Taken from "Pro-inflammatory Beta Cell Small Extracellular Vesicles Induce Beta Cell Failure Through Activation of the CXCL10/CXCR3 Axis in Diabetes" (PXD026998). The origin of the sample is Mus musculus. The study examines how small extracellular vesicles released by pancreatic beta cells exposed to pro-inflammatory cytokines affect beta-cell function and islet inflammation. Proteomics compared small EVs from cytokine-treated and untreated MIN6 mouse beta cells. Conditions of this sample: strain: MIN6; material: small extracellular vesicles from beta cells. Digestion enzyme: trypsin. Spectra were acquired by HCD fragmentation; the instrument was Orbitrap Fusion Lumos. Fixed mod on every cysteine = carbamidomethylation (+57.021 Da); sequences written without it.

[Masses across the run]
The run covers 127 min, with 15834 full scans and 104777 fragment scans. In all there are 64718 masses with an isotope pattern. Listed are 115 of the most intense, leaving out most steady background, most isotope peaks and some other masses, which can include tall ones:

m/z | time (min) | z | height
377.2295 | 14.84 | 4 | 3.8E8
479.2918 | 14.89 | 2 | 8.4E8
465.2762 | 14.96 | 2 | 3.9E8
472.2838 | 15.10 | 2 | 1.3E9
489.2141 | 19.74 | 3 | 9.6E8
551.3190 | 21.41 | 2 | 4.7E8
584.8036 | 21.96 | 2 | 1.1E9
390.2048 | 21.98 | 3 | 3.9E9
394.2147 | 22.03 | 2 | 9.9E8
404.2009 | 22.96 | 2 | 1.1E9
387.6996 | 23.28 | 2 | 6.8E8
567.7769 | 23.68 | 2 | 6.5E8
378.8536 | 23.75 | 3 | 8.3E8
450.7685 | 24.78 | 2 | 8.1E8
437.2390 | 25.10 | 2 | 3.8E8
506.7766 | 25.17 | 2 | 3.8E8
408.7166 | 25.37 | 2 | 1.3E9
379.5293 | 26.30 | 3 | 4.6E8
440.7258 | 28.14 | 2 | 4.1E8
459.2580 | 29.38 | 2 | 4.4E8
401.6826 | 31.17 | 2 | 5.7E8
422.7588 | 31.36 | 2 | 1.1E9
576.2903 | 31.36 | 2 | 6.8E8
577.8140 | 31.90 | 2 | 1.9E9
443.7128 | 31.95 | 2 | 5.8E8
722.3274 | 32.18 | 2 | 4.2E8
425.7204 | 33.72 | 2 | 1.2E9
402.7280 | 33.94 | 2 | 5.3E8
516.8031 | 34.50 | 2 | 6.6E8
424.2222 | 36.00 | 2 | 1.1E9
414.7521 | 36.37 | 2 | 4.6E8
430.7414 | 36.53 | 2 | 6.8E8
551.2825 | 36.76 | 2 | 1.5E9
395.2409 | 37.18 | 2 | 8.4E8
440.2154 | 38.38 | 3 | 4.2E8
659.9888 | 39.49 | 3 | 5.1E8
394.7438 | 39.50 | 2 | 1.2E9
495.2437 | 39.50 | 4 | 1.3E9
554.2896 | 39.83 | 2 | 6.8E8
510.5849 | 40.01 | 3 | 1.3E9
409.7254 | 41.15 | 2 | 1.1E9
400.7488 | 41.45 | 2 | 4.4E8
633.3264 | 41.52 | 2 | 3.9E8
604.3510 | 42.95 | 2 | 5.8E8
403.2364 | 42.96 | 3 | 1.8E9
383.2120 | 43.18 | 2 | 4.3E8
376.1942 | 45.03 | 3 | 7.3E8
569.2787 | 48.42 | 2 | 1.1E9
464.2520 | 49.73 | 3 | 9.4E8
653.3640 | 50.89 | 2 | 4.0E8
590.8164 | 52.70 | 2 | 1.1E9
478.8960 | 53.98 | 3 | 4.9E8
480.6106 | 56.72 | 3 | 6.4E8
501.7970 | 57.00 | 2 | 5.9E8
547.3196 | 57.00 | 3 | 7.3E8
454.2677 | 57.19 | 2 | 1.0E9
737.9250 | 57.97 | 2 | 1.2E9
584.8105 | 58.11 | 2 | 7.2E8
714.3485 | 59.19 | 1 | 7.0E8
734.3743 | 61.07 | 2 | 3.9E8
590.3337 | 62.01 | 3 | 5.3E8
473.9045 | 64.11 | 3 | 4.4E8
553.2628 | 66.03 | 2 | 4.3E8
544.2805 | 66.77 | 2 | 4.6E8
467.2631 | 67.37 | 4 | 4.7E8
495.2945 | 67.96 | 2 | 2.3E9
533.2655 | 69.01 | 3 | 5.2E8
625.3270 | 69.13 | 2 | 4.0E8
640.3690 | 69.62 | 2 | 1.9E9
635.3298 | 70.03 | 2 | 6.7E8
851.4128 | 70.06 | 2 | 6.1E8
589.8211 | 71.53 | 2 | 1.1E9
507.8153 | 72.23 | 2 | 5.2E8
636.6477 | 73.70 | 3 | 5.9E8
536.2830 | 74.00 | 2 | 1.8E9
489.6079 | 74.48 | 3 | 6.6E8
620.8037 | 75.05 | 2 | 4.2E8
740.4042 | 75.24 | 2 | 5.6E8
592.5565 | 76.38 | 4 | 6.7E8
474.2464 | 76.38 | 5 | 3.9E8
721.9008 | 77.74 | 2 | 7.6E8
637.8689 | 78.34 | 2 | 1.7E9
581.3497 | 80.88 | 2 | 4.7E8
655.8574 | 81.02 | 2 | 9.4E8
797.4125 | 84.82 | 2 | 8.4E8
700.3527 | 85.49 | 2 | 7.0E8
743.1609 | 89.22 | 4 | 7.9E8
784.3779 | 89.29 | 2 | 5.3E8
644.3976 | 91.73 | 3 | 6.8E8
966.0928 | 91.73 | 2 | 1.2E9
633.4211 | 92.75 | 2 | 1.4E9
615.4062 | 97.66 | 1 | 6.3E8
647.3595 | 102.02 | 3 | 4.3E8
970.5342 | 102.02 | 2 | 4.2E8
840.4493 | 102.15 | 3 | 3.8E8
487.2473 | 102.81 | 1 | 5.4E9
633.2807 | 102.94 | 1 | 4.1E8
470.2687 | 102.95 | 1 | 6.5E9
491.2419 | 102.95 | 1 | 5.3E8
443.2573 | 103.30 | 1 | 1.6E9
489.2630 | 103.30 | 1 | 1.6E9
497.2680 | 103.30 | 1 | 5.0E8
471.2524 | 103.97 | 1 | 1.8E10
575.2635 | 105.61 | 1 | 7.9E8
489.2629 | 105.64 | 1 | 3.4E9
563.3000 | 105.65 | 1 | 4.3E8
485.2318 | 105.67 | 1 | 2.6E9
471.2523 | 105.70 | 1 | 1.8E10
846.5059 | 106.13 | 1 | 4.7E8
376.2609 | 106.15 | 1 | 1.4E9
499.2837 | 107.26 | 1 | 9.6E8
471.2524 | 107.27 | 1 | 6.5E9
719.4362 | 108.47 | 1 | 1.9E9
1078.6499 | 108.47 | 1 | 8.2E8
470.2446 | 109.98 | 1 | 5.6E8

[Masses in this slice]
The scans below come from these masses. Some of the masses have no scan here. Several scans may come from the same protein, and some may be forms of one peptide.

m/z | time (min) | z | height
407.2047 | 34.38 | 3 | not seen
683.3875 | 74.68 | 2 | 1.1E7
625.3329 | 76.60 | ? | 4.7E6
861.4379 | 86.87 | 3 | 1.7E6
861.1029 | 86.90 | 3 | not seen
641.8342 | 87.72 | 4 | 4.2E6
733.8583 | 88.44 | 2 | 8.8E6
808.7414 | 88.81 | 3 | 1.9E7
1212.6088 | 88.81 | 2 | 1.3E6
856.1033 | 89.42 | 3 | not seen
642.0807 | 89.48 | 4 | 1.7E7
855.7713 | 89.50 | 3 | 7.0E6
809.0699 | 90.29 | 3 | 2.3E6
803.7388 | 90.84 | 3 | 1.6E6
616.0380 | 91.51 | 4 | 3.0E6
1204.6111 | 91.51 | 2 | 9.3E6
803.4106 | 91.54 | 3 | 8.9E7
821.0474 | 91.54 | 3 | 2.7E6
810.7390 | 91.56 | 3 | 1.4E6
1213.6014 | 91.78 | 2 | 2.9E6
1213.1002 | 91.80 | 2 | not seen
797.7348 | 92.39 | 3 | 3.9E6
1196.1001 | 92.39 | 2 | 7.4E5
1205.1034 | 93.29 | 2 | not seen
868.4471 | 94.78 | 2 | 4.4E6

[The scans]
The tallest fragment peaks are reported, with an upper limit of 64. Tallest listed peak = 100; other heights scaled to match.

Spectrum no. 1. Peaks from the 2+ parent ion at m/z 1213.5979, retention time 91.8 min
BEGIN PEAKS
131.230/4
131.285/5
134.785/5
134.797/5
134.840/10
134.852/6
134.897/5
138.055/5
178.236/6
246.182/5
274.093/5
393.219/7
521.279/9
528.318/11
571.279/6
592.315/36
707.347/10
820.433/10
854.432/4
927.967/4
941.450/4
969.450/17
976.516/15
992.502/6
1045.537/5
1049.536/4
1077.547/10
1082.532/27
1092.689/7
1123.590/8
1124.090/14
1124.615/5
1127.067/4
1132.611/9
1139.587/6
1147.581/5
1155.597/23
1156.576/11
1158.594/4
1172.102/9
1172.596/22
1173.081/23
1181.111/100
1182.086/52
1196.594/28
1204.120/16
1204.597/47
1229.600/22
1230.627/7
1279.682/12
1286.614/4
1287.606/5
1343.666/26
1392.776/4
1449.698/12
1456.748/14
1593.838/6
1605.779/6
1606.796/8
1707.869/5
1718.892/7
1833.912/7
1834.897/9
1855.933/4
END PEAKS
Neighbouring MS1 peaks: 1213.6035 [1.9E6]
Ions assigned: 1181.11 (p-CH4SO^2+), 1204.60 (p-NH3^2+), 592.32 (y6), 1196.59 (y12), 1082.53 (b10), 1343.67 (y13), 1155.60 (y22^2+), 1229.60 (b11), 969.45 (b9), 1204.12 (p-H2O^2+), 976.52 (y10), 1456.75 (y14), 1124.09 (y22-CH4SO^2+ M+1), 1279.68 (y13-CH4SO), 1449.70 (b13), 528.32 (y6-CH4SO), 820.43 (y8), 707.35 (y7), 1077.55 (y20^2+), 521.28 (y5), 1132.61 (y12-CH4SO), 1123.59 (y22-CH4SO^2+), 1833.91 (b17), 1718.89 (b16), 393.22 (y3), 1605.78 (b15), 1593.84 (y15), 1139.59 (y11), 571.28 (b6), 992.50 (y18^2+), 246.18 (y2), 1707.87 (y16), 1127.07 (y21^2+), 927.97 (y17^2+), 941.45 (a9), 1286.61 (b12), 854.43 (y16^2+)
Sequence: N[Deamidated]GVGLEFNHLFGYGVLDAGAM[Oxidation]VK isolated at M+1
P(correct): 0.90
Runners-up: n/a

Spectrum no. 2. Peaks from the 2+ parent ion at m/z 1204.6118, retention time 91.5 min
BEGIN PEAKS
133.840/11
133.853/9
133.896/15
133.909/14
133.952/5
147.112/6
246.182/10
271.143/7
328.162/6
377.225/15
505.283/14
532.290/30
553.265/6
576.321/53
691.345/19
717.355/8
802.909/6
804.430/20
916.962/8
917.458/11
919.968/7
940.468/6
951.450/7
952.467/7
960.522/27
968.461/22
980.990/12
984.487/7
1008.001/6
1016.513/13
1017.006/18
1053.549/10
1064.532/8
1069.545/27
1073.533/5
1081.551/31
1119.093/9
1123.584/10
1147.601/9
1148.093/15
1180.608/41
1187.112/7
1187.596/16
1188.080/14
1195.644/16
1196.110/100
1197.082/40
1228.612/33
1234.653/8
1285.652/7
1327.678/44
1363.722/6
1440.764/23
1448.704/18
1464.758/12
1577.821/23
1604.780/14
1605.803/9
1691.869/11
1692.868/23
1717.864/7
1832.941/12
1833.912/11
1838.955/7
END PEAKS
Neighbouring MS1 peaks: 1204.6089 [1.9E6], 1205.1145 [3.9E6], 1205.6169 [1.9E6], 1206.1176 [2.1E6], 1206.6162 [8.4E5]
Ions assigned: 1196.11 (p-NH3^2+), 576.32 (y6), 1327.68 (y13), 1180.61 (y12), 1228.61 (b11), 1081.55 (b10), 1069.55 (y20^2+), 960.52 (y10), 1440.76 (y14), 1577.82 (y15), 968.46 (b9), 804.43 (y8), 691.35 (y7), 1017.01 (b20^2+ M+1), 1448.70 (b13), 377.23 (y3), 1148.09 (y22^2+ M+1), 505.28 (y5), 1604.78 (b15), 1016.51 (b20^2+), 980.99 (b19^2+), 1691.87 (y16), 917.46 (b17^2+ M+1), 246.18 (y2), 1053.55 (a10), 1123.58 (y11), 1147.60 (y22^2+), 1119.09 (y21^2+), 1064.53 (b10-NH3), 916.96 (b17^2+), 717.36 (b7), 1838.96 (y17), 1717.86 (b16), 1285.65 (b12), 271.14 (b3), 984.49 (y18^2+), 951.45 (b9-NH3), 919.97 (y17^2+), 952.47 (b18^2+), 1008.00 (b20-NH3^2+), 940.47 (a9), 802.91 (b15^2+), 553.27 (b6-NH3), 147.11 (y1), 328.16 (b4)
Sequence: NGVGLEFNHLFGYGVLDAGAMVK
P(correct): 0.99
Runners-up: n/a

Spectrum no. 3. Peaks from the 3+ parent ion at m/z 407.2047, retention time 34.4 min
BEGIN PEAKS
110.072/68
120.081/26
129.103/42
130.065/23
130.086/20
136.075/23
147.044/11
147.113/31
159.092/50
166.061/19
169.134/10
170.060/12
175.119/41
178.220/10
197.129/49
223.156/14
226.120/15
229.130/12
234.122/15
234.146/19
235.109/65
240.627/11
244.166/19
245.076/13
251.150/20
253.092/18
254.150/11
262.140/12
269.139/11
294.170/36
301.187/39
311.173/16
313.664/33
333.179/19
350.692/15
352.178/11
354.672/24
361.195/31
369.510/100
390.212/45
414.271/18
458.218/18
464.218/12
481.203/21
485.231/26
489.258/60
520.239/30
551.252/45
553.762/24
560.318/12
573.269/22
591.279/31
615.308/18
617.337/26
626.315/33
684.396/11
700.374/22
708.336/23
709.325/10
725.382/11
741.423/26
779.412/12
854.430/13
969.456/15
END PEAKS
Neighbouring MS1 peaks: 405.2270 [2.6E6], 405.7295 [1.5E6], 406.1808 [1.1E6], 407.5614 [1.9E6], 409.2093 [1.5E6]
Ions assigned: 369.51 (y8^3+), 110.07 (imm H), 489.26 (y3), 159.09 (imm W), 175.12 (y1), 313.66 (y4^2+), 626.32 (y4), 361.20 (y2), 485.23 (y7^2+), 553.76 (y8^2+), 481.20 (internal HDEV), 251.15 (b2), 969.46 (y7), 223.16 (a2), 854.43 (y6), 725.38 (y5)
Sequence: LHDEVHQWR
P(correct): 0.99
Runners-up: n/a

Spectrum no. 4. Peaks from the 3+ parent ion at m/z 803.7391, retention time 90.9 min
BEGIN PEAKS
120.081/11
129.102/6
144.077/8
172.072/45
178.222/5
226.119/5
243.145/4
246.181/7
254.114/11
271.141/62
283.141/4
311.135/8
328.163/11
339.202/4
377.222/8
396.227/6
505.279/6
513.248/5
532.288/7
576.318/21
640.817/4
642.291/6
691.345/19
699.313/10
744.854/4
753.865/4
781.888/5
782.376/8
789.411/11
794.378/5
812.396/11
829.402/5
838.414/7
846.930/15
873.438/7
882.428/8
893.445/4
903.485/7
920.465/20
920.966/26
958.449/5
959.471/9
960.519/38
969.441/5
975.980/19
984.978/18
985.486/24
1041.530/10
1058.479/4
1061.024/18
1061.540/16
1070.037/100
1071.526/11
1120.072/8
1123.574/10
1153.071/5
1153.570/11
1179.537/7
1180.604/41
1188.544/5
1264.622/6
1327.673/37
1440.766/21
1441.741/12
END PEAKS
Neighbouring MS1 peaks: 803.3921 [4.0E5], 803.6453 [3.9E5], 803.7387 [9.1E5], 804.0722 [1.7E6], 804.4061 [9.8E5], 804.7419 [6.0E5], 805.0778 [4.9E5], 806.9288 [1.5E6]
Relative to scan 2, the neutral mass is about 0.99 Da heavier. Shared peaks include that scan's y5, y6, y7, y10, y11, y12, y13 and y14. Moved by the same mass, divided by the ion's charge: scan 2's b9 to 969.44, y17^2+ to 920.47, y18^2+ to 984.98, y20^2+ to 1070.04.
Ions assigned: 1070.04 (y20^2+), 271.14 (b3), 172.07 (b2), 1180.60 (y12), 960.52 (y10), 1327.67 (y13), 920.97 (y17^2+ M+1), 985.49 (y18^2+ M+1), 576.32 (y6), 1440.77 (y14), 920.47 (y17^2+), 691.35 (y7), 975.98 (y18-H2O^2+), 984.98 (y18^2+), 1061.02 (y20-H2O^2+), 846.93 (y16^2+), 254.11 (b3-NH3), 789.41 (y15^2+), 120.08 (imm F), 328.16 (b4), 1123.57 (y11), 1041.53 (y19^2+), 311.14 (b4-NH3), 144.08 (a2), 377.22 (y3), 903.49 (y9), 246.18 (y2), 838.41 (y16-NH3^2+), 505.28 (y5), 129.10 (y1-H2O), 969.44 (b9), 513.25 (internal FN[Deamidated]HL), 794.38 (b15-H2O^2+), 243.15 (a3), 744.85 (b14-H2O^2+), 753.87 (b14^2+)
Sequence: NGVGLEFN[Deamidated]HLFGYGVLDAGAMVK
P(correct): 0.98
Runners-up: n/a

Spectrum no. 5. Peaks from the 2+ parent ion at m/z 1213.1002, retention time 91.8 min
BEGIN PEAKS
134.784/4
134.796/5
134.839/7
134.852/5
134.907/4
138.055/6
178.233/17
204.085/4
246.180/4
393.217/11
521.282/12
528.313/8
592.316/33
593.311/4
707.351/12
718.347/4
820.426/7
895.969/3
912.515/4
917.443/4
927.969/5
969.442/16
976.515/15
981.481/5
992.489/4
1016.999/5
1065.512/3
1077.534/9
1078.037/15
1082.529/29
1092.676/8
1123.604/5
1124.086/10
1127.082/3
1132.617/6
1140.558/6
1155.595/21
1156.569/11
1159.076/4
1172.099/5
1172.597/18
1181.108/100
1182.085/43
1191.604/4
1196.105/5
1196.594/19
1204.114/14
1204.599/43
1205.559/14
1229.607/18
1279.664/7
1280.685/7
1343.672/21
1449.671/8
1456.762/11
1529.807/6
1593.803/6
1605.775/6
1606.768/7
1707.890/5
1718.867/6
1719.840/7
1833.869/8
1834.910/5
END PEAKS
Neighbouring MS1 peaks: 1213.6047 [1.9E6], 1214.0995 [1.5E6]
Relative to scan 4, this peptide measures about 15.99 Da heavier. The peaks in common include scan 4's b9 and y2. Shifted by that mass: that scan's y3 to 393.22, y5 to 521.28, y6 to 592.32, y7 to 707.35, y10 to 976.52.
Ions assigned: 1181.11 (p-CH4SO^2+), 1204.60 (p-NH3^2+), 592.32 (y6), 1082.53 (b10), 1155.60 (y22^2+), 1343.67 (y13), 1196.59 (y12), 1229.61 (b11), 969.44 (b9), 976.52 (y10), 1078.04 (y20^2+ M+1), 1204.11 (p-H2O^2+), 707.35 (y7), 521.28 (y5), 1456.76 (y14), 393.22 (y3), 1077.53 (y20^2+), 1449.67 (b13), 528.31 (y6-CH4SO), 1833.87 (b17), 820.43 (y8), 1606.77 (b15 M+1), 1718.87 (b16), 1593.80 (y15), 1605.78 (b15), 927.97 (y17^2+), 981.48 (b19^2+), 1017.00 (b20^2+), 917.44 (b17^2+), 246.18 (y2), 912.52 (y10-CH4SO), 992.49 (y18^2+), 718.35 (b7), 895.97 (y17-CH4SO^2+), 1127.08 (y21^2+), 1065.51 (b10-NH3)
Sequence: N[Deamidated]GVGLEFNHLFGYGVLDAGAM[Oxidation]VK
P(correct): 0.98
Runners-up: n/a

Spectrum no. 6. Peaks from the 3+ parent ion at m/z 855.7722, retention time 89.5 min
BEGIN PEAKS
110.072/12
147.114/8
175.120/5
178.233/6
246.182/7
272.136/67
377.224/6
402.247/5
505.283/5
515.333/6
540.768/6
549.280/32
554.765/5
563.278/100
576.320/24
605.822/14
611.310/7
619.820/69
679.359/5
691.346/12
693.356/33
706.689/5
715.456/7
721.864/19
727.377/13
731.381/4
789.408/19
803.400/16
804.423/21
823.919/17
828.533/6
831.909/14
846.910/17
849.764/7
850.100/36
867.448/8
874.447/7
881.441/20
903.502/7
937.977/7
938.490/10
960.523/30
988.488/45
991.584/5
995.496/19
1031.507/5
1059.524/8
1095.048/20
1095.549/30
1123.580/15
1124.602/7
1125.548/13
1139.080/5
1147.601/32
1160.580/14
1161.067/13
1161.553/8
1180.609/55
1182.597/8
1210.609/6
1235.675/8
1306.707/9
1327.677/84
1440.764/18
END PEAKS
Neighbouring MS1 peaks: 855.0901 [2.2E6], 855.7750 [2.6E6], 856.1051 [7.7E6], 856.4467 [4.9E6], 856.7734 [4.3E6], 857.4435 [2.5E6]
Against scan 4, the neutral mass is about 156.10 Da heavier. Shared peaks include that scan's y7, y9, y10, y11, y12, y13, y14 and y15^2+. Shifted by that mass, divided by the ion's charge: that scan's b9 to 1125.55 (b10 here), b14^2+ to 831.91 (b15^2+ here).
Ions assigned: 563.28 (b10^2+), 1327.68 (y13), 619.82 (b11^2+), 272.14 (b2), 1180.61 (y12), 988.49 (b9), 850.10 (p-NH3^3+), 693.36 (b12^2+), 1147.60 (y22^2+), 960.52 (y10), 1095.55 (b21^2+ M+1), 576.32 (y6), 804.42 (y8), 1095.05 (b21^2+), 881.44 (b16^2+), 721.86 (b13^2+), 995.50 (b18^2+), 789.41 (y15^2+), 1440.76 (y14), 803.40 (b14^2+), 1123.58 (y11), 1160.58 (b22^2+), 831.91 (b15^2+), 727.38 (b7), 1125.55 (b10), 110.07 (imm H), 691.35 (y7), 147.11 (y1), 1059.52 (b20^2+), 246.18 (y2), 849.76 (p-H2O^3+), 611.31 (b11-NH3^2+), 937.98 (b17^2+), 874.45 (b8), 903.50 (y9), 377.22 (y3), 1139.08 (y22-NH3^2+), 554.77 (b10-NH3^2+), 505.28 (y5)
Sequence: RN[Deamidated]GVGLEFNHLFGYGVLDAGAMVK
P(correct): 0.98
Runners-up: n/a

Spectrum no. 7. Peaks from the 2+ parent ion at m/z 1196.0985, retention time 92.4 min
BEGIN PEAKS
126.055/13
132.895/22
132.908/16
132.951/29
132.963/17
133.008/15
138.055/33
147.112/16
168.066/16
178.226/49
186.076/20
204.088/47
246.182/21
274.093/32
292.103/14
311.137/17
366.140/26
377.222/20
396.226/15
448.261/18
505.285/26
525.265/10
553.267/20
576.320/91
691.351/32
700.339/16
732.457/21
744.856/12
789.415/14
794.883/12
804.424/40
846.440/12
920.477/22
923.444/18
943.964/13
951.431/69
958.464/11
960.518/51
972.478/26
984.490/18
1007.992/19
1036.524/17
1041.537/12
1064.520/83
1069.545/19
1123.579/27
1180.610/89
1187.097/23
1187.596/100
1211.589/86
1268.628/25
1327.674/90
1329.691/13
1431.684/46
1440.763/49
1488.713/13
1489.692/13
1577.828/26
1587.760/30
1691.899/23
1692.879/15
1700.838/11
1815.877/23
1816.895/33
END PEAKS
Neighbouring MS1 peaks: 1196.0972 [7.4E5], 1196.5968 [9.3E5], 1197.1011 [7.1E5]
Relative to scan 2, the neutral mass is about 17.03 Da lighter. Shared peaks include that scan's y11, y12, y13, y14, y15, y16, y18^2+ and y20^2+. Moved by the same mass: scan 2's b4 to 311.14, b7 to 700.34, b9 to 951.43, b10 to 1064.52, b11 to 1211.59.
Ions assigned: 1187.60 (p-NH3^2+), 576.32 (y6), 1327.67 (y13), 1180.61 (y12), 1211.59 (b11), 1064.52 (b10), 951.43 (b9), 960.52 (y10), 1440.76 (y14), 1431.68 (b13), 804.42 (y8), 1816.90 (b17 M+1), 691.35 (y7), 1587.76 (b15), 1123.58 (y11), 1577.83 (y15), 972.48 (b19^2+), 505.29 (y5), 1268.63 (b12), 1691.90 (y16), 1815.88 (b17), 1187.10 (p-H2O^2+), 246.18 (y2), 377.22 (y3), 553.27 (b6), 1069.55 (y20^2+), 1007.99 (b20^2+), 448.26 (y4), 984.49 (y18^2+), 923.44 (a9), 311.14 (b4), 1036.52 (a10), 700.34 (b7), 147.11 (y1), 789.42 (y15^2+), 943.96 (b18^2+), 1488.71 (b14), 744.86 (b14^2+), 846.44 (y16^2+), 1700.84 (b16)
Sequence: N[Ammonia-loss]GVGLEFNHLFGYGVLDAGAMVK
P(correct): 0.70
Runners-up: anything else [0.30]

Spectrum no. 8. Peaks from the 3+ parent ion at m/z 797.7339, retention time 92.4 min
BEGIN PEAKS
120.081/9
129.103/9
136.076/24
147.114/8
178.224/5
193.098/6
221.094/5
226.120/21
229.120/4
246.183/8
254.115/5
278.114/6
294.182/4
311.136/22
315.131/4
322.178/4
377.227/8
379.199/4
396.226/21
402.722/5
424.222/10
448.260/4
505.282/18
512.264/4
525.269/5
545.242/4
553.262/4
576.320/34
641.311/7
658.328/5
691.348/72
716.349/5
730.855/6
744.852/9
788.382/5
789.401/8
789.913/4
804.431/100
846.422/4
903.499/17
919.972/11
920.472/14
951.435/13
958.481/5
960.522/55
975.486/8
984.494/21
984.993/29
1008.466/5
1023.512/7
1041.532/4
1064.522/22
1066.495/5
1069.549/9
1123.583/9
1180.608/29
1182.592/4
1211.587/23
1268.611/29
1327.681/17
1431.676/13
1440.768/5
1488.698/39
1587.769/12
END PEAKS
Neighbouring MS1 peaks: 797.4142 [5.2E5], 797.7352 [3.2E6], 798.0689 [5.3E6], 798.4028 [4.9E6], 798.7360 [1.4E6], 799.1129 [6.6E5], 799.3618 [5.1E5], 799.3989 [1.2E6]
Against scan 2, this peptide measures about 17.03 Da lighter. Shared peaks include scan 2's y10, y11, y12, y13, y14, y17^2+, y18^2+ and y20^2+. Moved by the same mass: scan 2's b3 to 254.12, b4 to 311.14, b9 to 951.44, b10 to 1064.52, b11 to 1211.59.
Ions assigned: 804.43 (y8), 691.35 (y7), 960.52 (y10), 1488.70 (b14), 576.32 (y6), 984.99 (y18^2+ M+1), 1180.61 (y12), 1268.61 (b12), 136.08 (imm Y), 1211.59 (b11), 311.14 (b4), 1064.52 (b10), 984.49 (y18^2+), 396.23 (a5), 226.12 (a3), 505.28 (y5), 903.50 (y9), 1327.68 (y13), 920.47 (y17^2+ M+1), 951.44 (b9), 1431.68 (b13), 1587.77 (b15), 919.97 (y17^2+), 424.22 (b5), 744.85 (b14^2+), 1123.58 (y11), 1069.55 (y20^2+), 120.08 (imm F), 129.10 (y1-H2O), 975.49 (y18-H2O^2+), 377.23 (y3), 246.18 (y2), 147.11 (y1), 193.10 (internal GY-CO), 278.11 (internal GYG), 254.12 (b3), 1440.77 (y14), 716.35 (b13^2+), 525.27 (a6), 402.72 (y8^2+), 221.09 (internal GY), 512.26 (internal FNHL), 553.26 (b6), 315.13 (internal DAGA), 229.12 (internal LD), 448.26 (y4)
Sequence: N[Ammonia-loss]GVGLEFNHLFGYGVLDAGAMVK
P(correct): 0.70
Runners-up: anything else [0.30]

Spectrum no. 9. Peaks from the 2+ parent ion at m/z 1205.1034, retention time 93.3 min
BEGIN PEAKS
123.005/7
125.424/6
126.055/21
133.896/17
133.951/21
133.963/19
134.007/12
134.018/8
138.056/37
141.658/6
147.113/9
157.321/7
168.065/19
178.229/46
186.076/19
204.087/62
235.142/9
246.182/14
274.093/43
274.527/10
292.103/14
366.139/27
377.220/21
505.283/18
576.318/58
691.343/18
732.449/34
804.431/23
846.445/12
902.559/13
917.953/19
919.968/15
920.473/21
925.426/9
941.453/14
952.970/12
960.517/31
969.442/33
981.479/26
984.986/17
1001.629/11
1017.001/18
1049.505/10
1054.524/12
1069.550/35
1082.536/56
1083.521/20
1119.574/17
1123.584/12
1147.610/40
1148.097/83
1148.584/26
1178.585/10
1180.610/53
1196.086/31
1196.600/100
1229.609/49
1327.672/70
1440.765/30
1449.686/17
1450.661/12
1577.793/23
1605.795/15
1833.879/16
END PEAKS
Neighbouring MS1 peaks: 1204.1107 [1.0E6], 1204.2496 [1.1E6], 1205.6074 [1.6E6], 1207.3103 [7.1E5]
Same neutral mass as scan 4, at another charge, but 2 min later. A modification may sit on another residue here, which would move the fragments between the two sites. The peaks in common include scan 4's y5, y6, y7, y10, y11, y12, y13 and y14.
Ions assigned: 1196.60 (p-NH3^2+), 1327.67 (y13), 576.32 (y6), 1082.54 (b10), 1180.61 (y12), 1229.61 (b11), 1069.55 (y20^2+), 969.44 (b9), 960.52 (y10), 1196.09 (p-H2O^2+), 1440.77 (y14), 981.48 (b19^2+), 1577.79 (y15), 804.43 (y8), 920.47 (y17^2+ M+1), 377.22 (y3), 505.28 (y5), 691.34 (y7), 1017.00 (b20^2+), 1449.69 (b13), 1833.88 (b17), 1605.80 (b15), 919.97 (y17^2+), 246.18 (y2), 941.45 (a9), 1123.58 (y11), 846.45 (y16^2+), 952.97 (b18^2+), 147.11 (y1)
Sequence: N[Deamidated]GVGLEFNHLFGYGVLDAGAMVK
P(correct): 0.75
Runners-up: NGVGLEFN[Deamidated]HLFGYGVLDAGAMVK [0.05]; anything else [0.20]

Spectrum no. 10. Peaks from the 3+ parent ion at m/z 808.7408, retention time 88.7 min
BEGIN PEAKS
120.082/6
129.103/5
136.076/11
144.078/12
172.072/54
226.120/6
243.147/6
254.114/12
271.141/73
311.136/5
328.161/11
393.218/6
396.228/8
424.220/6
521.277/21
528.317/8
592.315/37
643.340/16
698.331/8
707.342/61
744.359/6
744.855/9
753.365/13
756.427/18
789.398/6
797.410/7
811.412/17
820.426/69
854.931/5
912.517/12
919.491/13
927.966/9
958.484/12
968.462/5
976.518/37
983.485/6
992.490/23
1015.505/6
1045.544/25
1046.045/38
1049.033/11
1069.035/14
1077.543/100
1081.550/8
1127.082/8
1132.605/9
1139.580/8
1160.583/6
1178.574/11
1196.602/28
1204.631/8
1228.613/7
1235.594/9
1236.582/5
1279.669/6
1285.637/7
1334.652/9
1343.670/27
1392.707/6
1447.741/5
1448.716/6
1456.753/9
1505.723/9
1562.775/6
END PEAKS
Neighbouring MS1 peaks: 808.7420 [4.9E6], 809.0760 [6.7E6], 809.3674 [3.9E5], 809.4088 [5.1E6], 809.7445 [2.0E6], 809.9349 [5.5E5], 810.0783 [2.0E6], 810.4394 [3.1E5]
Relative to scan 5, this peptide measures about 0.99 Da lighter. The peaks in common include scan 5's y10, y12, y13, y14, y17^2+, y18^2+, y20^2+ and y21^2+. Shifted by that mass: that scan's b9 to 968.46, b10 to 1081.55, b11 to 1228.61.
Ions assigned: 1077.54 (y20^2+), 271.14 (b3), 820.43 (y8), 707.34 (y7), 172.07 (b2), 1046.05 (y20-CH4SO^2+ M+1), 976.52 (y10), 592.32 (y6), 1196.60 (y12), 1343.67 (y13), 1045.54 (y20-CH4SO^2+), 992.49 (y18^2+), 521.28 (y5), 756.43 (y8-CH4SO), 643.34 (y7-CH4SO), 1069.04 (y20-NH3^2+), 919.49 (y9), 753.37 (b14^2+), 144.08 (a2), 254.11 (b3-NH3), 912.52 (y10-CH4SO), 136.08 (imm Y), 328.16 (b4), 1049.03 (y19^2+), 927.97 (y17^2+), 1132.61 (y12-CH4SO), 1505.72 (b14), 1456.75 (y14), 744.86 (b14-NH3^2+), 1127.08 (y21^2+), 528.32 (y6-CH4SO), 1139.58 (y11), 1081.55 (b10), 1285.64 (b12), 797.41 (y15^2+), 1228.61 (b11), 243.15 (a3), 1279.67 (y13-CH4SO), 983.49 (y18-H2O^2+), 744.36 (b14-H2O^2+), 393.22 (y3), 120.08 (imm F), 424.22 (b5-NH3), 129.10 (y1-H2O), 311.14 (b4-NH3), 968.46 (b9)
Sequence: NGVGLEFNHLFGYGVLDAGAM[Oxidation]VK
P(correct): 0.99
Runners-up: n/a

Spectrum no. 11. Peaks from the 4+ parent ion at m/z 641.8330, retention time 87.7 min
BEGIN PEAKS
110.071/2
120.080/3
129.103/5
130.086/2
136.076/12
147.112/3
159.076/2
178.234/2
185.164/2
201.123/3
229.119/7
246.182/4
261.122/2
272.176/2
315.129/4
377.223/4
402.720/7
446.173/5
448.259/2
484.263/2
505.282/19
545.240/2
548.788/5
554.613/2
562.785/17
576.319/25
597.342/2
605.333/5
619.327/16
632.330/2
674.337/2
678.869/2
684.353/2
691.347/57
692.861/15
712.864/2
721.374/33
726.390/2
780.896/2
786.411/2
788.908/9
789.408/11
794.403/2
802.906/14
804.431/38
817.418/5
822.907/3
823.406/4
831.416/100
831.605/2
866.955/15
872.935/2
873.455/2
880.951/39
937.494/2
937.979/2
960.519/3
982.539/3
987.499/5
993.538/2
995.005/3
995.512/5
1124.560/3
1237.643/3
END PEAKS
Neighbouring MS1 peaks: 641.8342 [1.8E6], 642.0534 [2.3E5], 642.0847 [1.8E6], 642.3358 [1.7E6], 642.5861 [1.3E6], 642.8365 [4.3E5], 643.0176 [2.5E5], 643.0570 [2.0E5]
Compared with scan 6, the neutral mass is about 0.99 Da lighter. Recurring here: scan 6's y2, y3, y5, y6, y7, y8, y10 and y15^2+. Shifted by that mass, divided by the ion's charge: scan 6's b7 to 726.39, b8 to 873.46, b9 to 987.50, b10 to 1124.56, b10^2+ to 562.79.
Ions assigned: 831.42 (b15^2+), 691.35 (y7), 880.95 (b16^2+), 804.43 (y8), 721.37 (b13^2+), 576.32 (y6), 505.28 (y5), 562.79 (b10^2+), 619.33 (b11^2+), 692.86 (b12^2+), 802.91 (b14^2+), 136.08 (imm Y), 789.41 (y15^2+), 402.72 (y8^2+), 229.12 (internal LD), 987.50 (b9), 995.51 (b18^2+ M+1), 129.10 (y1-H2O), 377.22 (y3), 823.41 (b15-NH3^2+ M+1), 246.18 (y2), 315.13 (internal DAGA), 995.01 (b18^2+), 822.91 (b15-NH3^2+), 960.52 (y10), 201.12 (internal LD-CO), 1237.64 (b11), 1124.56 (b10), 147.11 (y1), 120.08 (imm F), 448.26 (y4), 597.34 (b6), 484.26 (b5), 873.46 (b8), 786.41 (y8-H2O), 937.49 (b17^2+), 130.09 (y1-NH3), 726.39 (b7), 110.07 (imm H), 684.35 (b12-NH3^2+), 712.86 (b13-NH3^2+), 780.90 (y15-NH3^2+), 554.61 (b15^3+)
Sequence: RNGVGLEFNHLFGYGVLDAGAMVK
P(correct): 0.99
Runners-up: n/a

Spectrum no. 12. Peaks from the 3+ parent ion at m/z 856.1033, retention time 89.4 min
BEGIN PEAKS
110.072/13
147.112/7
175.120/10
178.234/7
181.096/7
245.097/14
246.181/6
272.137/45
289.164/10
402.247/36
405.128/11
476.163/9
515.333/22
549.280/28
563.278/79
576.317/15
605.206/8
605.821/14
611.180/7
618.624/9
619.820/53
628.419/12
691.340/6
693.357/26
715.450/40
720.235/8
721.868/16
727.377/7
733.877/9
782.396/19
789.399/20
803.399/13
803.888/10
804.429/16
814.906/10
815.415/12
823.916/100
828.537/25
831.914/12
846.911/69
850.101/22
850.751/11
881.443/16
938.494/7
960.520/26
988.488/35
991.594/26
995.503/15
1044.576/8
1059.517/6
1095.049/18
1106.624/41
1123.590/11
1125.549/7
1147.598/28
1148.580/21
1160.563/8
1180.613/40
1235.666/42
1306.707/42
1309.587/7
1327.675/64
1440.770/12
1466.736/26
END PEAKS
Ions assigned: 563.28 (b10^2+), 1327.68 (y13), 619.82 (b11^2+), 272.14 (b2), 1180.61 (y12), 988.49 (b9), 1147.60 (y22^2+), 693.36 (b12^2+), 960.52 (y10), 850.10 (p-NH3^3+), 789.40 (y15^2+), 1095.05 (b21^2+), 881.44 (b16^2+), 721.87 (b13^2+), 804.43 (y8), 576.32 (y6), 995.50 (b18^2+), 803.40 (b14^2+), 110.07 (imm H), 1440.77 (y14), 831.91 (b15^2+), 1123.59 (y11), 1160.56 (b22^2+), 1125.55 (b10), 727.38 (b7), 147.11 (y1), 691.34 (y7), 1059.52 (b20^2+), 246.18 (y2)
Sequence: RN[Deamidated]GVGLEFNHLFGYGVLDAGAMVK isolated at M+1
P(correct): 0.90
Runners-up: n/a

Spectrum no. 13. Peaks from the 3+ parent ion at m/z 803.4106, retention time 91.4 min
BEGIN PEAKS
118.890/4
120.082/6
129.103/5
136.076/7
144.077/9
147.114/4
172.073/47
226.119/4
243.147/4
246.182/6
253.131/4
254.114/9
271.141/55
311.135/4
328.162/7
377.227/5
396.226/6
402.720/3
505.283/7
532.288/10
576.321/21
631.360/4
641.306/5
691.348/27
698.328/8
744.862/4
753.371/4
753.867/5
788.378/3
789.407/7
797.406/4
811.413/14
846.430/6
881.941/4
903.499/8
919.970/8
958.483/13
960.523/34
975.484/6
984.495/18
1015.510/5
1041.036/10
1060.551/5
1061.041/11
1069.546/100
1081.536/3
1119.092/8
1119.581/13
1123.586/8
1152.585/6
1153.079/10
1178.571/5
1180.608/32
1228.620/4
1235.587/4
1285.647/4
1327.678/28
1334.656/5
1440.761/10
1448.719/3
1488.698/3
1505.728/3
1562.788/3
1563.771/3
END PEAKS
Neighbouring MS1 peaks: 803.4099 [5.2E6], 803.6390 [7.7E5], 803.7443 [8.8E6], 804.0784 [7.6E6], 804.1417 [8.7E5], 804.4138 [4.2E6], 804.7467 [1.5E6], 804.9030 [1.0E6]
Same neutral mass as scan 2, at another charge and at about the same time. Shared peaks include that scan's y11, y12, y13, y14, y17^2+, y18^2+, y20^2+ and y21^2+.
Ions assigned: 1069.55 (y20^2+), 271.14 (b3), 172.07 (b2), 960.52 (y10), 1180.61 (y12), 1327.68 (y13), 691.35 (y7), 576.32 (y6), 984.50 (y18^2+), 1061.04 (y20-NH3^2+), 1440.76 (y14), 1041.04 (y19^2+), 254.11 (b3-NH3), 144.08 (a2), 903.50 (y9), 919.97 (y17^2+), 1119.09 (y21^2+), 1123.59 (y11), 328.16 (b4), 505.28 (y5), 789.41 (y15^2+), 136.08 (imm Y), 120.08 (imm F), 975.48 (y18-H2O^2+), 846.43 (y16^2+), 246.18 (y2), 377.23 (y3), 753.87 (b14^2+ M+1), 129.10 (y1-H2O), 1060.55 (y20-H2O^2+), 253.13 (b3-H2O), 243.15 (a3), 753.37 (b14^2+), 1285.65 (b12), 311.14 (b4-NH3), 797.41 (p-H2O^3+), 1228.62 (b11), 147.11 (y1), 1488.70 (b14-NH3), 1505.73 (b14), 402.72 (y8^2+)
Sequence: NGVGLEFNHLFGYGVLDAGAMVK
P(correct): 0.99
Runners-up: n/a

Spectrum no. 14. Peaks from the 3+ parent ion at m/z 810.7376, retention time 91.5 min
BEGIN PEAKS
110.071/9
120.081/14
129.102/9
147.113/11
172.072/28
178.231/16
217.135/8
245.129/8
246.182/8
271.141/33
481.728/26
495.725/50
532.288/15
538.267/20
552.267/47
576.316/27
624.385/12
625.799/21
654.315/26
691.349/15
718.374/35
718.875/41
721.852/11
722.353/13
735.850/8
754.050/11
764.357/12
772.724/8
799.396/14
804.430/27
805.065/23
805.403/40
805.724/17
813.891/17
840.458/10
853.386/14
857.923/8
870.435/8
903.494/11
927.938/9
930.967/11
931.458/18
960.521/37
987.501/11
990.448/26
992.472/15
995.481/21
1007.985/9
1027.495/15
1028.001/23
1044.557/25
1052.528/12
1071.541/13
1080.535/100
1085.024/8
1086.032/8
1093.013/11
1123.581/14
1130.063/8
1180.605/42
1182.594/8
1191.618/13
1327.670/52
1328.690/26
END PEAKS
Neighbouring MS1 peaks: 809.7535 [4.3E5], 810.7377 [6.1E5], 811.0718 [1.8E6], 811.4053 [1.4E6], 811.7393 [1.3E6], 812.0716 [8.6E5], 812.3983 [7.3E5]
Against scan 13, this peptide measures about 21.98 Da heavier. Shared peaks include that scan's y2, y6, y7, y9, y10, y11, y12 and y13. Shifted by that mass, divided by the ion's charge: that scan's b14^2+ to 764.36, y18^2+ to 995.48, y20^2+ to 1080.54, y21^2+ to 1130.06.
Ions assigned: 1080.54 (y20^2+), 1327.67 (y13), 495.73 (b9^2+), 552.27 (b10^2+), 1180.61 (y12), 805.40 (p-NH3^3+ M+1), 960.52 (y10), 271.14 (b3), 172.07 (b2), 576.32 (y6), 804.43 (y8), 990.45 (b9), 654.32 (b12^2+), 1028.00 (b20^2+ M+1), 805.07 (p-NH3^3+), 625.80 (b11^2+), 995.48 (y18^2+), 813.89 (b15^2+), 691.35 (y7), 1027.50 (b20^2+), 853.39 (b8), 120.08 (imm F), 1123.58 (y11), 1071.54 (y20-H2O^2+), 764.36 (b14^2+), 147.11 (y1), 903.49 (y9), 1093.01 (b21^2+), 129.10 (y1-H2O), 110.07 (imm H), 927.94 (b17^2+), 246.18 (y2), 772.72 (y22^3+), 1130.06 (y21^2+), 870.44 (b16^2+), 735.85 (b13^2+)
Sequence: NGVGLEFNHLFGYGVLDAGAMVK, carrying a sodium ion in place of a proton (+21.982 Da) at an undetermined site
P(correct): 0.90
Runners-up: n/a

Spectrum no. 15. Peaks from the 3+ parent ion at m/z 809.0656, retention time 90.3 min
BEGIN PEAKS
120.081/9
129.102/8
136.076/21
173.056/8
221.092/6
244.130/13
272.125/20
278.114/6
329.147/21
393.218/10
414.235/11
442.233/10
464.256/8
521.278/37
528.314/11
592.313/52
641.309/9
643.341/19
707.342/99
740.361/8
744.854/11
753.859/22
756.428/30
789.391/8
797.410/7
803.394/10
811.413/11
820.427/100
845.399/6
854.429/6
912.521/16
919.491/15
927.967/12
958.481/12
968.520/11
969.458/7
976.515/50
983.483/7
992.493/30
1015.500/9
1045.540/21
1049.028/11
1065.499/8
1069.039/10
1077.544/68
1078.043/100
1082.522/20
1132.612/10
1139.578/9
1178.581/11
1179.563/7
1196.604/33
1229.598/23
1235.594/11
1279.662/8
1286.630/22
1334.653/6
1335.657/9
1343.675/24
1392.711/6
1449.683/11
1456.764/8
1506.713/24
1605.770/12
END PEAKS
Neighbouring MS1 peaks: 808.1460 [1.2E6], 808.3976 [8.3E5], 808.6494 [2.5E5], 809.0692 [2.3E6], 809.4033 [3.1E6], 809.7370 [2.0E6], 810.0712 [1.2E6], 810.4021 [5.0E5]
The same neutral mass as scan 5, at another charge, but 2 min earlier. Recurring here: that scan's y8, y10, y12, y13, y14, y17^2+, y18^2+ and y20^2+.
Ions assigned: 1078.04 (y20^2+ M+1), 820.43 (y8), 707.34 (y7), 1077.54 (y20^2+), 592.31 (y6), 976.52 (y10), 521.28 (y5), 1196.60 (y12), 756.43 (y8-CH4SO), 992.49 (y18^2+), 1506.71 (b14), 1343.68 (y13), 1229.60 (b11), 1286.63 (b12), 753.86 (b14^2+), 1045.54 (y20-CH4SO^2+), 136.08 (imm Y), 329.15 (b4), 272.13 (b3), 1082.52 (b10), 643.34 (y7-CH4SO), 912.52 (y10-CH4SO), 919.49 (y9), 244.13 (a3), 927.97 (y17^2+), 1605.77 (b15), 528.31 (y6-CH4SO), 744.85 (b14-H2O^2+), 1049.03 (y19^2+), 1178.58 (y12-H2O), 414.24 (a5), 1449.68 (b13), 393.22 (y3), 803.39 (b15^2+), 442.23 (b5), 1069.04 (y20-NH3^2+), 1139.58 (y11), 120.08 (imm F), 464.26 (y4), 1456.76 (y14), 173.06 (b2), 129.10 (y1-H2O), 1065.50 (b10-NH3), 983.48 (y18-H2O^2+), 969.46 (b9), 797.41 (y15^2+), 1179.56 (y12-NH3), 854.43 (y16^2+), 278.11 (internal GYG), 221.09 (internal GY)
Sequence: N[Deamidated]GVGLEFNHLFGYGVLDAGAM[Oxidation]VK
P(correct): 0.98
Runners-up: n/a

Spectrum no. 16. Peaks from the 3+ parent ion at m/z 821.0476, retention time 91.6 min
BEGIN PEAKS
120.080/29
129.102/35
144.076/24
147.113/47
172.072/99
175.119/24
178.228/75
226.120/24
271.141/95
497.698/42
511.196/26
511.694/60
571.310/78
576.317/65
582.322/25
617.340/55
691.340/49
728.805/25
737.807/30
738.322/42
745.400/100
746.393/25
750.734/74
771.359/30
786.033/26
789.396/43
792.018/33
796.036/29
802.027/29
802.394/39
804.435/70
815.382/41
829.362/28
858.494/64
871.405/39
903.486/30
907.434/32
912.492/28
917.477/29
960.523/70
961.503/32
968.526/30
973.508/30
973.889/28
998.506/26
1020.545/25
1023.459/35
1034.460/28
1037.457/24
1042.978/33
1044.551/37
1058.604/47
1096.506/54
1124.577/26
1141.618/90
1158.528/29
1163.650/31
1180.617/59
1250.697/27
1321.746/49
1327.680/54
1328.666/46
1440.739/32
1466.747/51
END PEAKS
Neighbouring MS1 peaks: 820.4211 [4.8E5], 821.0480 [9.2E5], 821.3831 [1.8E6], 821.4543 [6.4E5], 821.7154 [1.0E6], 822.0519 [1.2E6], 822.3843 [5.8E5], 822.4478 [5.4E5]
Relative to scan 13, the neutral mass is about 52.91 Da heavier. Recurring here: scan 13's y6, y7, y9, y10, y12, y13, y14 and y15^2+.
Ions assigned: 172.07 (b2), 271.14 (b3), 804.44 (y8), 960.52 (y10), 576.32 (y6), 1180.62 (y12), 1327.68 (y13), 691.34 (y7), 147.11 (y1), 789.40 (y15^2+), 815.38 (p-NH3^3+), 129.10 (y1-H2O), 1440.74 (y14), 903.49 (y9), 120.08 (imm F), 829.36 (b15^2+), 1034.46 (b20-NH3^2+), 511.20 (b9^2+), 144.08 (a2)
Sequence: NGVGLEFNHLFGYGVLDAGAMVK with an iron(III) ion in place of three protons (+52.911 Da) (unlocalised)
P(correct): 0.90
Runners-up: n/a

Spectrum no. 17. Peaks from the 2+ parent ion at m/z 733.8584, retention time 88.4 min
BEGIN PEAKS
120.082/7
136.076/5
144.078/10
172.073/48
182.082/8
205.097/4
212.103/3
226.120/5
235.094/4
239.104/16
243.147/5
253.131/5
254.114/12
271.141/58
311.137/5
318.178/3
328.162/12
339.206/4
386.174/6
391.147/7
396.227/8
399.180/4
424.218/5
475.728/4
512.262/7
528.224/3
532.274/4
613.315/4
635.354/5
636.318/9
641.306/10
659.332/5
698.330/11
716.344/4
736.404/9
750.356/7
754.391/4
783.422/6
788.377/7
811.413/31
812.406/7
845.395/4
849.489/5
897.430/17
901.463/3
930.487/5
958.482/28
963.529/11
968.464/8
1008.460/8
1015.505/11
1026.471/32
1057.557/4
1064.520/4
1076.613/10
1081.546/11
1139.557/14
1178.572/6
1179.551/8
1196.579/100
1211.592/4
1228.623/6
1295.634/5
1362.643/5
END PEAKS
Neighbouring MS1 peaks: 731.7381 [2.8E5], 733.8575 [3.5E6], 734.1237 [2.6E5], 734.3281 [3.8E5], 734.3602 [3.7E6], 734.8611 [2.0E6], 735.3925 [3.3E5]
Relative to scan 2, this peptide measures about 941.51 Da lighter. The peaks in common include scan 2's b3, b4, b9, b10 and b11. Shifted by that mass: scan 2's y11 to 182.08 (y1 here), y12 to 239.10 (y2 here), y13 to 386.17 (y3 here), y15 to 636.32 (y5 here), y16 to 750.36 (y6 here).
Ions assigned: 1196.58 (y10), 271.14 (b3), 172.07 (b2), 1026.47 (y8), 897.43 (y7), 239.10 (y2), 1139.56 (y9), 254.11 (b3-NH3), 328.16 (b4), 1081.55 (b10), 144.08 (a2), 636.32 (y5), 182.08 (y1), 1179.55 (y10-NH3), 968.46 (b9), 1008.46 (y8-H2O), 750.36 (y6), 120.08 (imm F), 512.26 (internal FNHL), 386.17 (y3), 1228.62 (b11), 1178.57 (y10-H2O), 311.14 (b4-NH3), 136.08 (imm Y), 253.13 (b3-H2O), 424.22 (b5-NH3), 243.15 (a3), 1064.52 (b10-NH3), 532.27 (b10-H2O^2+), 1211.59 (b11-NH3), 475.73 (b9-H2O^2+), 205.10 (internal FG), 399.18 (internal FNH), 528.22 (internal EFNH)
Sequence: NGVGLEFNHLFGY
P(correct): 0.99
Runners-up: n/a

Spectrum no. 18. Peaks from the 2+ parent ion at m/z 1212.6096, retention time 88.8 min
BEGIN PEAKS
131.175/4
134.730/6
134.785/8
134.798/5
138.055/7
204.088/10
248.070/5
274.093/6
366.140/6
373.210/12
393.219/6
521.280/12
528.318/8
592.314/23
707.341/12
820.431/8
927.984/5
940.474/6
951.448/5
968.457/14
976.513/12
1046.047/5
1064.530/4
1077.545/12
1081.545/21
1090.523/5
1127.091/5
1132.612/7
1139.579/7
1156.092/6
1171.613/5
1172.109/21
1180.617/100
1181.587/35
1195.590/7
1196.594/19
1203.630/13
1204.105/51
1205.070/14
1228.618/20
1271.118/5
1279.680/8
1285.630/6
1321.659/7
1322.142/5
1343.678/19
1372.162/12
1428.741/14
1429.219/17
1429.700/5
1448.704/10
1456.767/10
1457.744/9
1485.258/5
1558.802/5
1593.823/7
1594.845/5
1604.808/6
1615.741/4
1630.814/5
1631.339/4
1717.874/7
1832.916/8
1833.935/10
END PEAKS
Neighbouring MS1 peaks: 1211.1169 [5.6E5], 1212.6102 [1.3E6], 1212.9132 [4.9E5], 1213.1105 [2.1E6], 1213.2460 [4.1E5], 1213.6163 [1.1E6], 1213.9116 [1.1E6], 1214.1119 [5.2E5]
Same neutral mass as scan 10, in a different charge state and at about the same time. Recurring here: that scan's y10, y11, y12, y13, y14, y17^2+, y20^2+ and y21^2+.
Ions assigned: 1180.62 (p-CH4SO^2+), 1204.11 (p-NH3^2+), 592.31 (y6), 1081.55 (b10), 1228.62 (b11), 1343.68 (y13), 1196.59 (y12), 968.46 (b9), 1077.55 (y20^2+), 707.34 (y7), 521.28 (y5), 976.51 (y10), 1456.77 (y14), 1448.70 (b13), 1279.68 (y13-CH4SO), 820.43 (y8), 1832.92 (b17), 528.32 (y6-CH4SO), 1139.58 (y11), 1717.87 (b16), 1593.82 (y15), 1132.61 (y12-CH4SO), 1604.81 (b15), 1285.63 (b12), 393.22 (y3), 940.47 (a9), 951.45 (b9-NH3), 1127.09 (y21^2+), 927.98 (y17^2+), 1064.53 (b10-NH3)
Sequence: NGVGLEFNHLFGYGVLDAGAM[Oxidation]VK
P(correct): 0.99
Runners-up: n/a

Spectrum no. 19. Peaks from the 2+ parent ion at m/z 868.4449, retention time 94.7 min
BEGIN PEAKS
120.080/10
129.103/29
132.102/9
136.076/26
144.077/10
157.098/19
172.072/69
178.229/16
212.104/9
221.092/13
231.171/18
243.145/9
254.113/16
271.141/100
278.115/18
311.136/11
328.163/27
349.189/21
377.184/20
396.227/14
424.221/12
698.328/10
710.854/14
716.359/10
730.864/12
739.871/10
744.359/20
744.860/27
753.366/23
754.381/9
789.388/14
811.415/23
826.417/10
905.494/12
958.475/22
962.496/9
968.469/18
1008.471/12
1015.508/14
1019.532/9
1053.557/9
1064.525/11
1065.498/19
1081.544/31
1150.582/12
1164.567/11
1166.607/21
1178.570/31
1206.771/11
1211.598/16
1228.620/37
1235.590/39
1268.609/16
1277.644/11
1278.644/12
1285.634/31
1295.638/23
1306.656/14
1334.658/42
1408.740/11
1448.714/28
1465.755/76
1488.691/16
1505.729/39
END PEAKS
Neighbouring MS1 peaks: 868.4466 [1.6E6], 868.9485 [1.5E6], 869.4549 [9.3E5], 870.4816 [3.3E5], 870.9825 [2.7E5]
Relative to scan 17, the neutral mass is about 269.17 Da heavier. The peaks in common include that scan's b2, b3, b4, b9, b10 and b11. Moved by the same mass: scan 17's y5 to 905.49 (y8 here), y6 to 1019.53 (y9 here), y7 to 1166.61 (y10 here), y8 to 1295.64 (y11 here), y9 to 1408.74 (y12 here).
Ions assigned: 271.14 (b3), 1465.76 (y13), 172.07 (b2), 1505.73 (b14), 1228.62 (b11), 1285.63 (b12), 1081.54 (b10), 129.10 (internal GV-CO), 1448.71 (b13), 744.86 (b14-NH3^2+), 328.16 (b4), 136.08 (imm Y), 753.37 (b14^2+), 1295.64 (y11), 811.42 (y15^2+), 1166.61 (y10), 377.18 (internal GYGV), 744.36 (b14-H2O^2+), 157.10 (internal GV), 231.17 (y2), 968.47 (b9), 278.12 (internal GYG), 1488.69 (b14-NH3), 254.11 (b3-NH3), 1211.60 (b11-NH3), 1268.61 (b12-NH3), 221.09 (internal GY), 1278.64 (y11-H2O M+1), 905.49 (y8), 424.22 (b5-NH3), 1277.64 (y11-H2O), 311.14 (b4-NH3), 1408.74 (y12), 1064.53 (b10-NH3), 144.08 (a2), 120.08 (imm F), 132.10 (y1), 1019.53 (y9), 1053.56 (a10), 243.15 (a3)
Sequence: NGVGLEFNHLFGYGVL
P(correct): 0.99
Runners-up: n/a

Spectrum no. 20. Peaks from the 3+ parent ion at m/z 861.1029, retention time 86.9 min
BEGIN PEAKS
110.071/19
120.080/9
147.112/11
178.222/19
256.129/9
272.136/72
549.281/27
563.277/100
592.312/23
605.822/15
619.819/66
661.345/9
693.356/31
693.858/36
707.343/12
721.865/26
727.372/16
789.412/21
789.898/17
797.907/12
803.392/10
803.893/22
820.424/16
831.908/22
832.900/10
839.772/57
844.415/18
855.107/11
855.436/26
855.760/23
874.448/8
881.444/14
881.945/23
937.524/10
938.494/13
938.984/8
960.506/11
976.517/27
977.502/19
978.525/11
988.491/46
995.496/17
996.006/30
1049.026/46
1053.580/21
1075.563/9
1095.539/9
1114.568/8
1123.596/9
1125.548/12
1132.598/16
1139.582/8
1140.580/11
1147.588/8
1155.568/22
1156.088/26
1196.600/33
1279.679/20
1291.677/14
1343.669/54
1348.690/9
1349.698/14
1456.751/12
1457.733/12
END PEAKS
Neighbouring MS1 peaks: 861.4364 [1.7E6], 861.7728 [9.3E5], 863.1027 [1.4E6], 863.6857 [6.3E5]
Relative to scan 6, the neutral mass is about 15.99 Da heavier. Shared peaks include that scan's b11^2+, b12^2+, b13^2+, b14^2+, b15^2+, b16^2+, b18^2+ and y1. Shifted by that mass: scan 6's y6 to 592.31, y7 to 707.34, y8 to 820.42, y10 to 976.52, y11 to 1139.58.
Ions assigned: 563.28 (b10^2+), 272.14 (b2), 619.82 (b11^2+), 839.77 (p-CH4SO^3+), 1343.67 (y13), 1049.03 (y19^2+), 988.49 (b9), 693.86 (b12^2+ M+1), 1196.60 (y12), 693.36 (b12^2+), 996.01 (b18^2+ M+1), 976.52 (y10), 855.44 (p-NH3^3+), 721.87 (b13^2+), 592.31 (y6), 881.95 (b16^2+ M+1), 831.91 (b15^2+), 1279.68 (y13-CH4SO), 110.07 (imm H), 995.50 (b18^2+), 820.42 (y8), 1132.60 (y12-CH4SO), 727.37 (b7), 881.44 (b16^2+), 1456.75 (y14), 1125.55 (b10), 707.34 (y7), 855.11 (p-H2O^3+), 1140.58 (y11 M+1), 147.11 (y1), 803.39 (b14^2+), 120.08 (imm F), 1139.58 (y11), 874.45 (b8)
Sequence: RN[Deamidated]GVGLEFNHLFGYGVLDAGAM[Oxidation]VK
P(correct): 0.98
Runners-up: n/a

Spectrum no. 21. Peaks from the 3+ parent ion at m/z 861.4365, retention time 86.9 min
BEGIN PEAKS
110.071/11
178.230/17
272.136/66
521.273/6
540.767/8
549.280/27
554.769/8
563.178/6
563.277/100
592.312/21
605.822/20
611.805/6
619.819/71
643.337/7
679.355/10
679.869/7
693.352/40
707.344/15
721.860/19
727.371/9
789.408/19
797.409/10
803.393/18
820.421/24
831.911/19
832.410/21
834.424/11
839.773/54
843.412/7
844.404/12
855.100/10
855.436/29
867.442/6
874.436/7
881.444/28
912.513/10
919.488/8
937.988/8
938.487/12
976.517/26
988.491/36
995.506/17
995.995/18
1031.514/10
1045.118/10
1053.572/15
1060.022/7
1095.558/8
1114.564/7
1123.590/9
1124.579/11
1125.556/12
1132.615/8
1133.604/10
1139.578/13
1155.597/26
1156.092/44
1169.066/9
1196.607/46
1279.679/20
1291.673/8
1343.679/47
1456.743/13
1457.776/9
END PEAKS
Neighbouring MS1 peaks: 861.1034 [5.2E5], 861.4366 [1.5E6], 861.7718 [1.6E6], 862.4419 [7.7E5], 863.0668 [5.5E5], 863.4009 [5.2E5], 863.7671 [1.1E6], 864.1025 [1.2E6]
Ions assigned: 563.28 (b10^2+), 619.82 (b11^2+), 272.14 (b2), 839.77 (p-CH4SO^3+), 1343.68 (y13), 1196.61 (y12), 1156.09 (y22^2+ M+1), 693.35 (b12^2+), 988.49 (b9), 855.44 (p-NH3^3+), 881.44 (b16^2+), 1155.60 (y22^2+), 976.52 (y10), 820.42 (y8), 832.41 (b15^2+ M+1), 592.31 (y6), 1279.68 (y13-CH4SO), 721.86 (b13^2+), 831.91 (b15^2+), 803.39 (b14^2+), 995.51 (b18^2+), 707.34 (y7), 1456.74 (y14), 1139.58 (y11), 1125.56 (b10), 938.49 (b17^2+ M+1), 110.07 (imm H), 855.10 (p-H2O^3+), 797.41 (y15^2+), 912.51 (y10-CH4SO), 1123.59 (y22-CH4SO^2+), 727.37 (b7), 937.99 (b17^2+), 554.77 (b10-NH3^2+), 919.49 (y9), 874.44 (b8), 521.27 (y5)
Sequence: RN[Deamidated]GVGLEFNHLFGYGVLDAGAM[Oxidation]VK isolated at M+1
P(correct): 0.90
Runners-up: n/a

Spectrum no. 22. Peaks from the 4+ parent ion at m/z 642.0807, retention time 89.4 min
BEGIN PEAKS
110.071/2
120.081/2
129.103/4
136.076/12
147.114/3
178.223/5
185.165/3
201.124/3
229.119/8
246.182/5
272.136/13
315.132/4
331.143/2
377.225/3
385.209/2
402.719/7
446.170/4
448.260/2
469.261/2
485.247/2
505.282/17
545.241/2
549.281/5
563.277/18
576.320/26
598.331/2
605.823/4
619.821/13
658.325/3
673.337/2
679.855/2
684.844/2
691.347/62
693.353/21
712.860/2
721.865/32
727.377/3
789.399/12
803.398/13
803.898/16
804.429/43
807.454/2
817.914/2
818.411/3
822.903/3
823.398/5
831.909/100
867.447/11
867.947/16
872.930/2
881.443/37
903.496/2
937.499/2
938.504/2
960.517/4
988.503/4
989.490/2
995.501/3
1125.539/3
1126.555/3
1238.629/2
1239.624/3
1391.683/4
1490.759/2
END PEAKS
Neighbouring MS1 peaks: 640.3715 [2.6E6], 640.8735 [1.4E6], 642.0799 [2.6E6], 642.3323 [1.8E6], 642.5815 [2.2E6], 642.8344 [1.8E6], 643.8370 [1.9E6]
Same neutral mass as scan 6, at another charge and at about the same time. The peaks in common include scan 6's y2, y3, y5, y6, y7, y8, y9 and y10.
Ions assigned: 831.91 (b15^2+), 691.35 (y7), 804.43 (y8), 881.44 (b16^2+), 721.87 (b13^2+), 576.32 (y6), 693.35 (b12^2+), 563.28 (b10^2+), 505.28 (y5), 803.90 (b14^2+ M+1), 803.40 (b14^2+), 272.14 (b2), 619.82 (b11^2+), 136.08 (imm Y), 229.12 (internal LD), 402.72 (y8^2+), 246.18 (y2), 823.40 (b15-NH3^2+), 315.13 (internal DAGA), 129.10 (y1-H2O), 960.52 (y10), 377.23 (y3), 147.11 (y1), 822.90 (b15-H2O^2+), 995.50 (b18^2+), 727.38 (b7), 201.12 (internal LD-CO), 1125.54 (b10), 1239.62 (b11 M+1), 872.93 (b16-NH3^2+), 673.34 (y7-H2O), 712.86 (b13-H2O^2+), 448.26 (y4), 485.25 (b5), 1238.63 (b11), 598.33 (b6), 903.50 (y9), 684.84 (b12-NH3^2+), 120.08 (imm F), 331.14 (internal AGAM), 385.21 (internal GVLD), 110.07 (imm H)
Sequence: RN[Deamidated]GVGLEFNHLFGYGVLDAGAMVK
P(correct): 0.98
Runners-up: n/a

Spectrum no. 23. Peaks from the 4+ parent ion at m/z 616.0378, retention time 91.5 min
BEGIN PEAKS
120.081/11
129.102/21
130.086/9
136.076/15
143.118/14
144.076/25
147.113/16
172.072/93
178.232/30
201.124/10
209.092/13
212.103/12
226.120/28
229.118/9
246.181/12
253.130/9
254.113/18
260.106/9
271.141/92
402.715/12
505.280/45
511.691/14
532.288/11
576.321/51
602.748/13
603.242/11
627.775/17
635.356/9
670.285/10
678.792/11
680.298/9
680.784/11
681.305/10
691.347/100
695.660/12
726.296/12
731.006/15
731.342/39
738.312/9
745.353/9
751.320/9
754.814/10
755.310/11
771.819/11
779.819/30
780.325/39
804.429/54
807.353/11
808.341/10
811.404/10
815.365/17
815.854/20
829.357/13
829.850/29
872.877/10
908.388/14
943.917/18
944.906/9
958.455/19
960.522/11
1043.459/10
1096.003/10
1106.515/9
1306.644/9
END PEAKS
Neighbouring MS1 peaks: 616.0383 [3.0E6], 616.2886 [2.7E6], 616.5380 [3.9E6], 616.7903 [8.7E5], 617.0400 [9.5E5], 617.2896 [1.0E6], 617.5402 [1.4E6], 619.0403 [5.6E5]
Same neutral mass and time as scan 16, whose b2, b3, b15^2+, y6, y7, y8 and y10 are here too. So it is probably the same peptide, though this scan can't settle it alone.
Ions assigned: -
Sequence: no peptide assigned

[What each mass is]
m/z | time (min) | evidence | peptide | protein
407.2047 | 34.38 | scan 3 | LHDEVHQWR | Pcsk2
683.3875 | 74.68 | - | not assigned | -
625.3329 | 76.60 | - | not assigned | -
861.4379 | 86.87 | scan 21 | RN[Deamidated]GVGLEFNHLFGYGVLDAGAM[Oxidation]VK isolated at M+1 | Pcsk2
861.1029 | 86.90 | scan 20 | RN[Deamidated]GVGLEFNHLFGYGVLDAGAM[Oxidation]VK | Pcsk2
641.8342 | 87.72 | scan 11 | RNGVGLEFNHLFGYGVLDAGAMVK | Pcsk2
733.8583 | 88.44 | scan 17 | NGVGLEFNHLFGY | Pcsk2
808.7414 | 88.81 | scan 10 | NGVGLEFNHLFGYGVLDAGAM[Oxidation]VK | Pcsk2
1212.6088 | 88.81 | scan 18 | NGVGLEFNHLFGYGVLDAGAM[Oxidation]VK | Pcsk2
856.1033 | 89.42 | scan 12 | RN[Deamidated]GVGLEFNHLFGYGVLDAGAMVK isolated at M+1 | Pcsk2
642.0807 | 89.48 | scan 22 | RN[Deamidated]GVGLEFNHLFGYGVLDAGAMVK | Pcsk2
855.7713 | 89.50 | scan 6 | RN[Deamidated]GVGLEFNHLFGYGVLDAGAMVK | Pcsk2
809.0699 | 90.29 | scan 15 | N[Deamidated]GVGLEFNHLFGYGVLDAGAM[Oxidation]VK | Pcsk2
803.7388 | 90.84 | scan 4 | NGVGLEFN[Deamidated]HLFGYGVLDAGAMVK | Pcsk2
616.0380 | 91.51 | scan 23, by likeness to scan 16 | NGVGLEFNHLFGYGVLDAGAMVK + an iron(III) ion in place of three protons (+52.911 Da) (site open) | Pcsk2
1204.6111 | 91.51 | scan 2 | NGVGLEFNHLFGYGVLDAGAMVK | Pcsk2
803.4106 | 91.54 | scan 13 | NGVGLEFNHLFGYGVLDAGAMVK | Pcsk2
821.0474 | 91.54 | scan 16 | NGVGLEFNHLFGYGVLDAGAMVK and an iron(III) ion in place of three protons (+52.911 Da), position not fixed by the fragments | Pcsk2
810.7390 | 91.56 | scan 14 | NGVGLEFNHLFGYGVLDAGAMVK plus a sodium ion in place of a proton (+21.982 Da), site not determined | Pcsk2
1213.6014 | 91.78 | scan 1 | N[Deamidated]GVGLEFNHLFGYGVLDAGAM[Oxidation]VK isolated at M+1 | Pcsk2
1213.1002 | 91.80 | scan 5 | N[Deamidated]GVGLEFNHLFGYGVLDAGAM[Oxidation]VK | Pcsk2
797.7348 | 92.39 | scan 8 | N[Ammonia-loss]GVGLEFNHLFGYGVLDAGAMVK (uncertain) | Pcsk2, if the peptide is right
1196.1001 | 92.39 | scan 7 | N[Ammonia-loss]GVGLEFNHLFGYGVLDAGAMVK (uncertain) | Pcsk2, if the peptide is right
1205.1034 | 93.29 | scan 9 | N[Deamidated]GVGLEFNHLFGYGVLDAGAMVK (uncertain) | Pcsk2, if the peptide is right
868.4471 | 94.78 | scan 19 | NGVGLEFNHLFGYGVL | Pcsk2

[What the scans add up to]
- Scans 1, 2, 3, 4, 5, 6, 10, 11, 12, 13, 14, 15, 16, 17, 18, 19, 20, 21 and 22: 5 peptides of Neuroendocrine convertase 2 (Pcsk2, P21661). These scans cover residues 421-453 of its 637 residues. Scans 7, 8 and 9 may belong here too.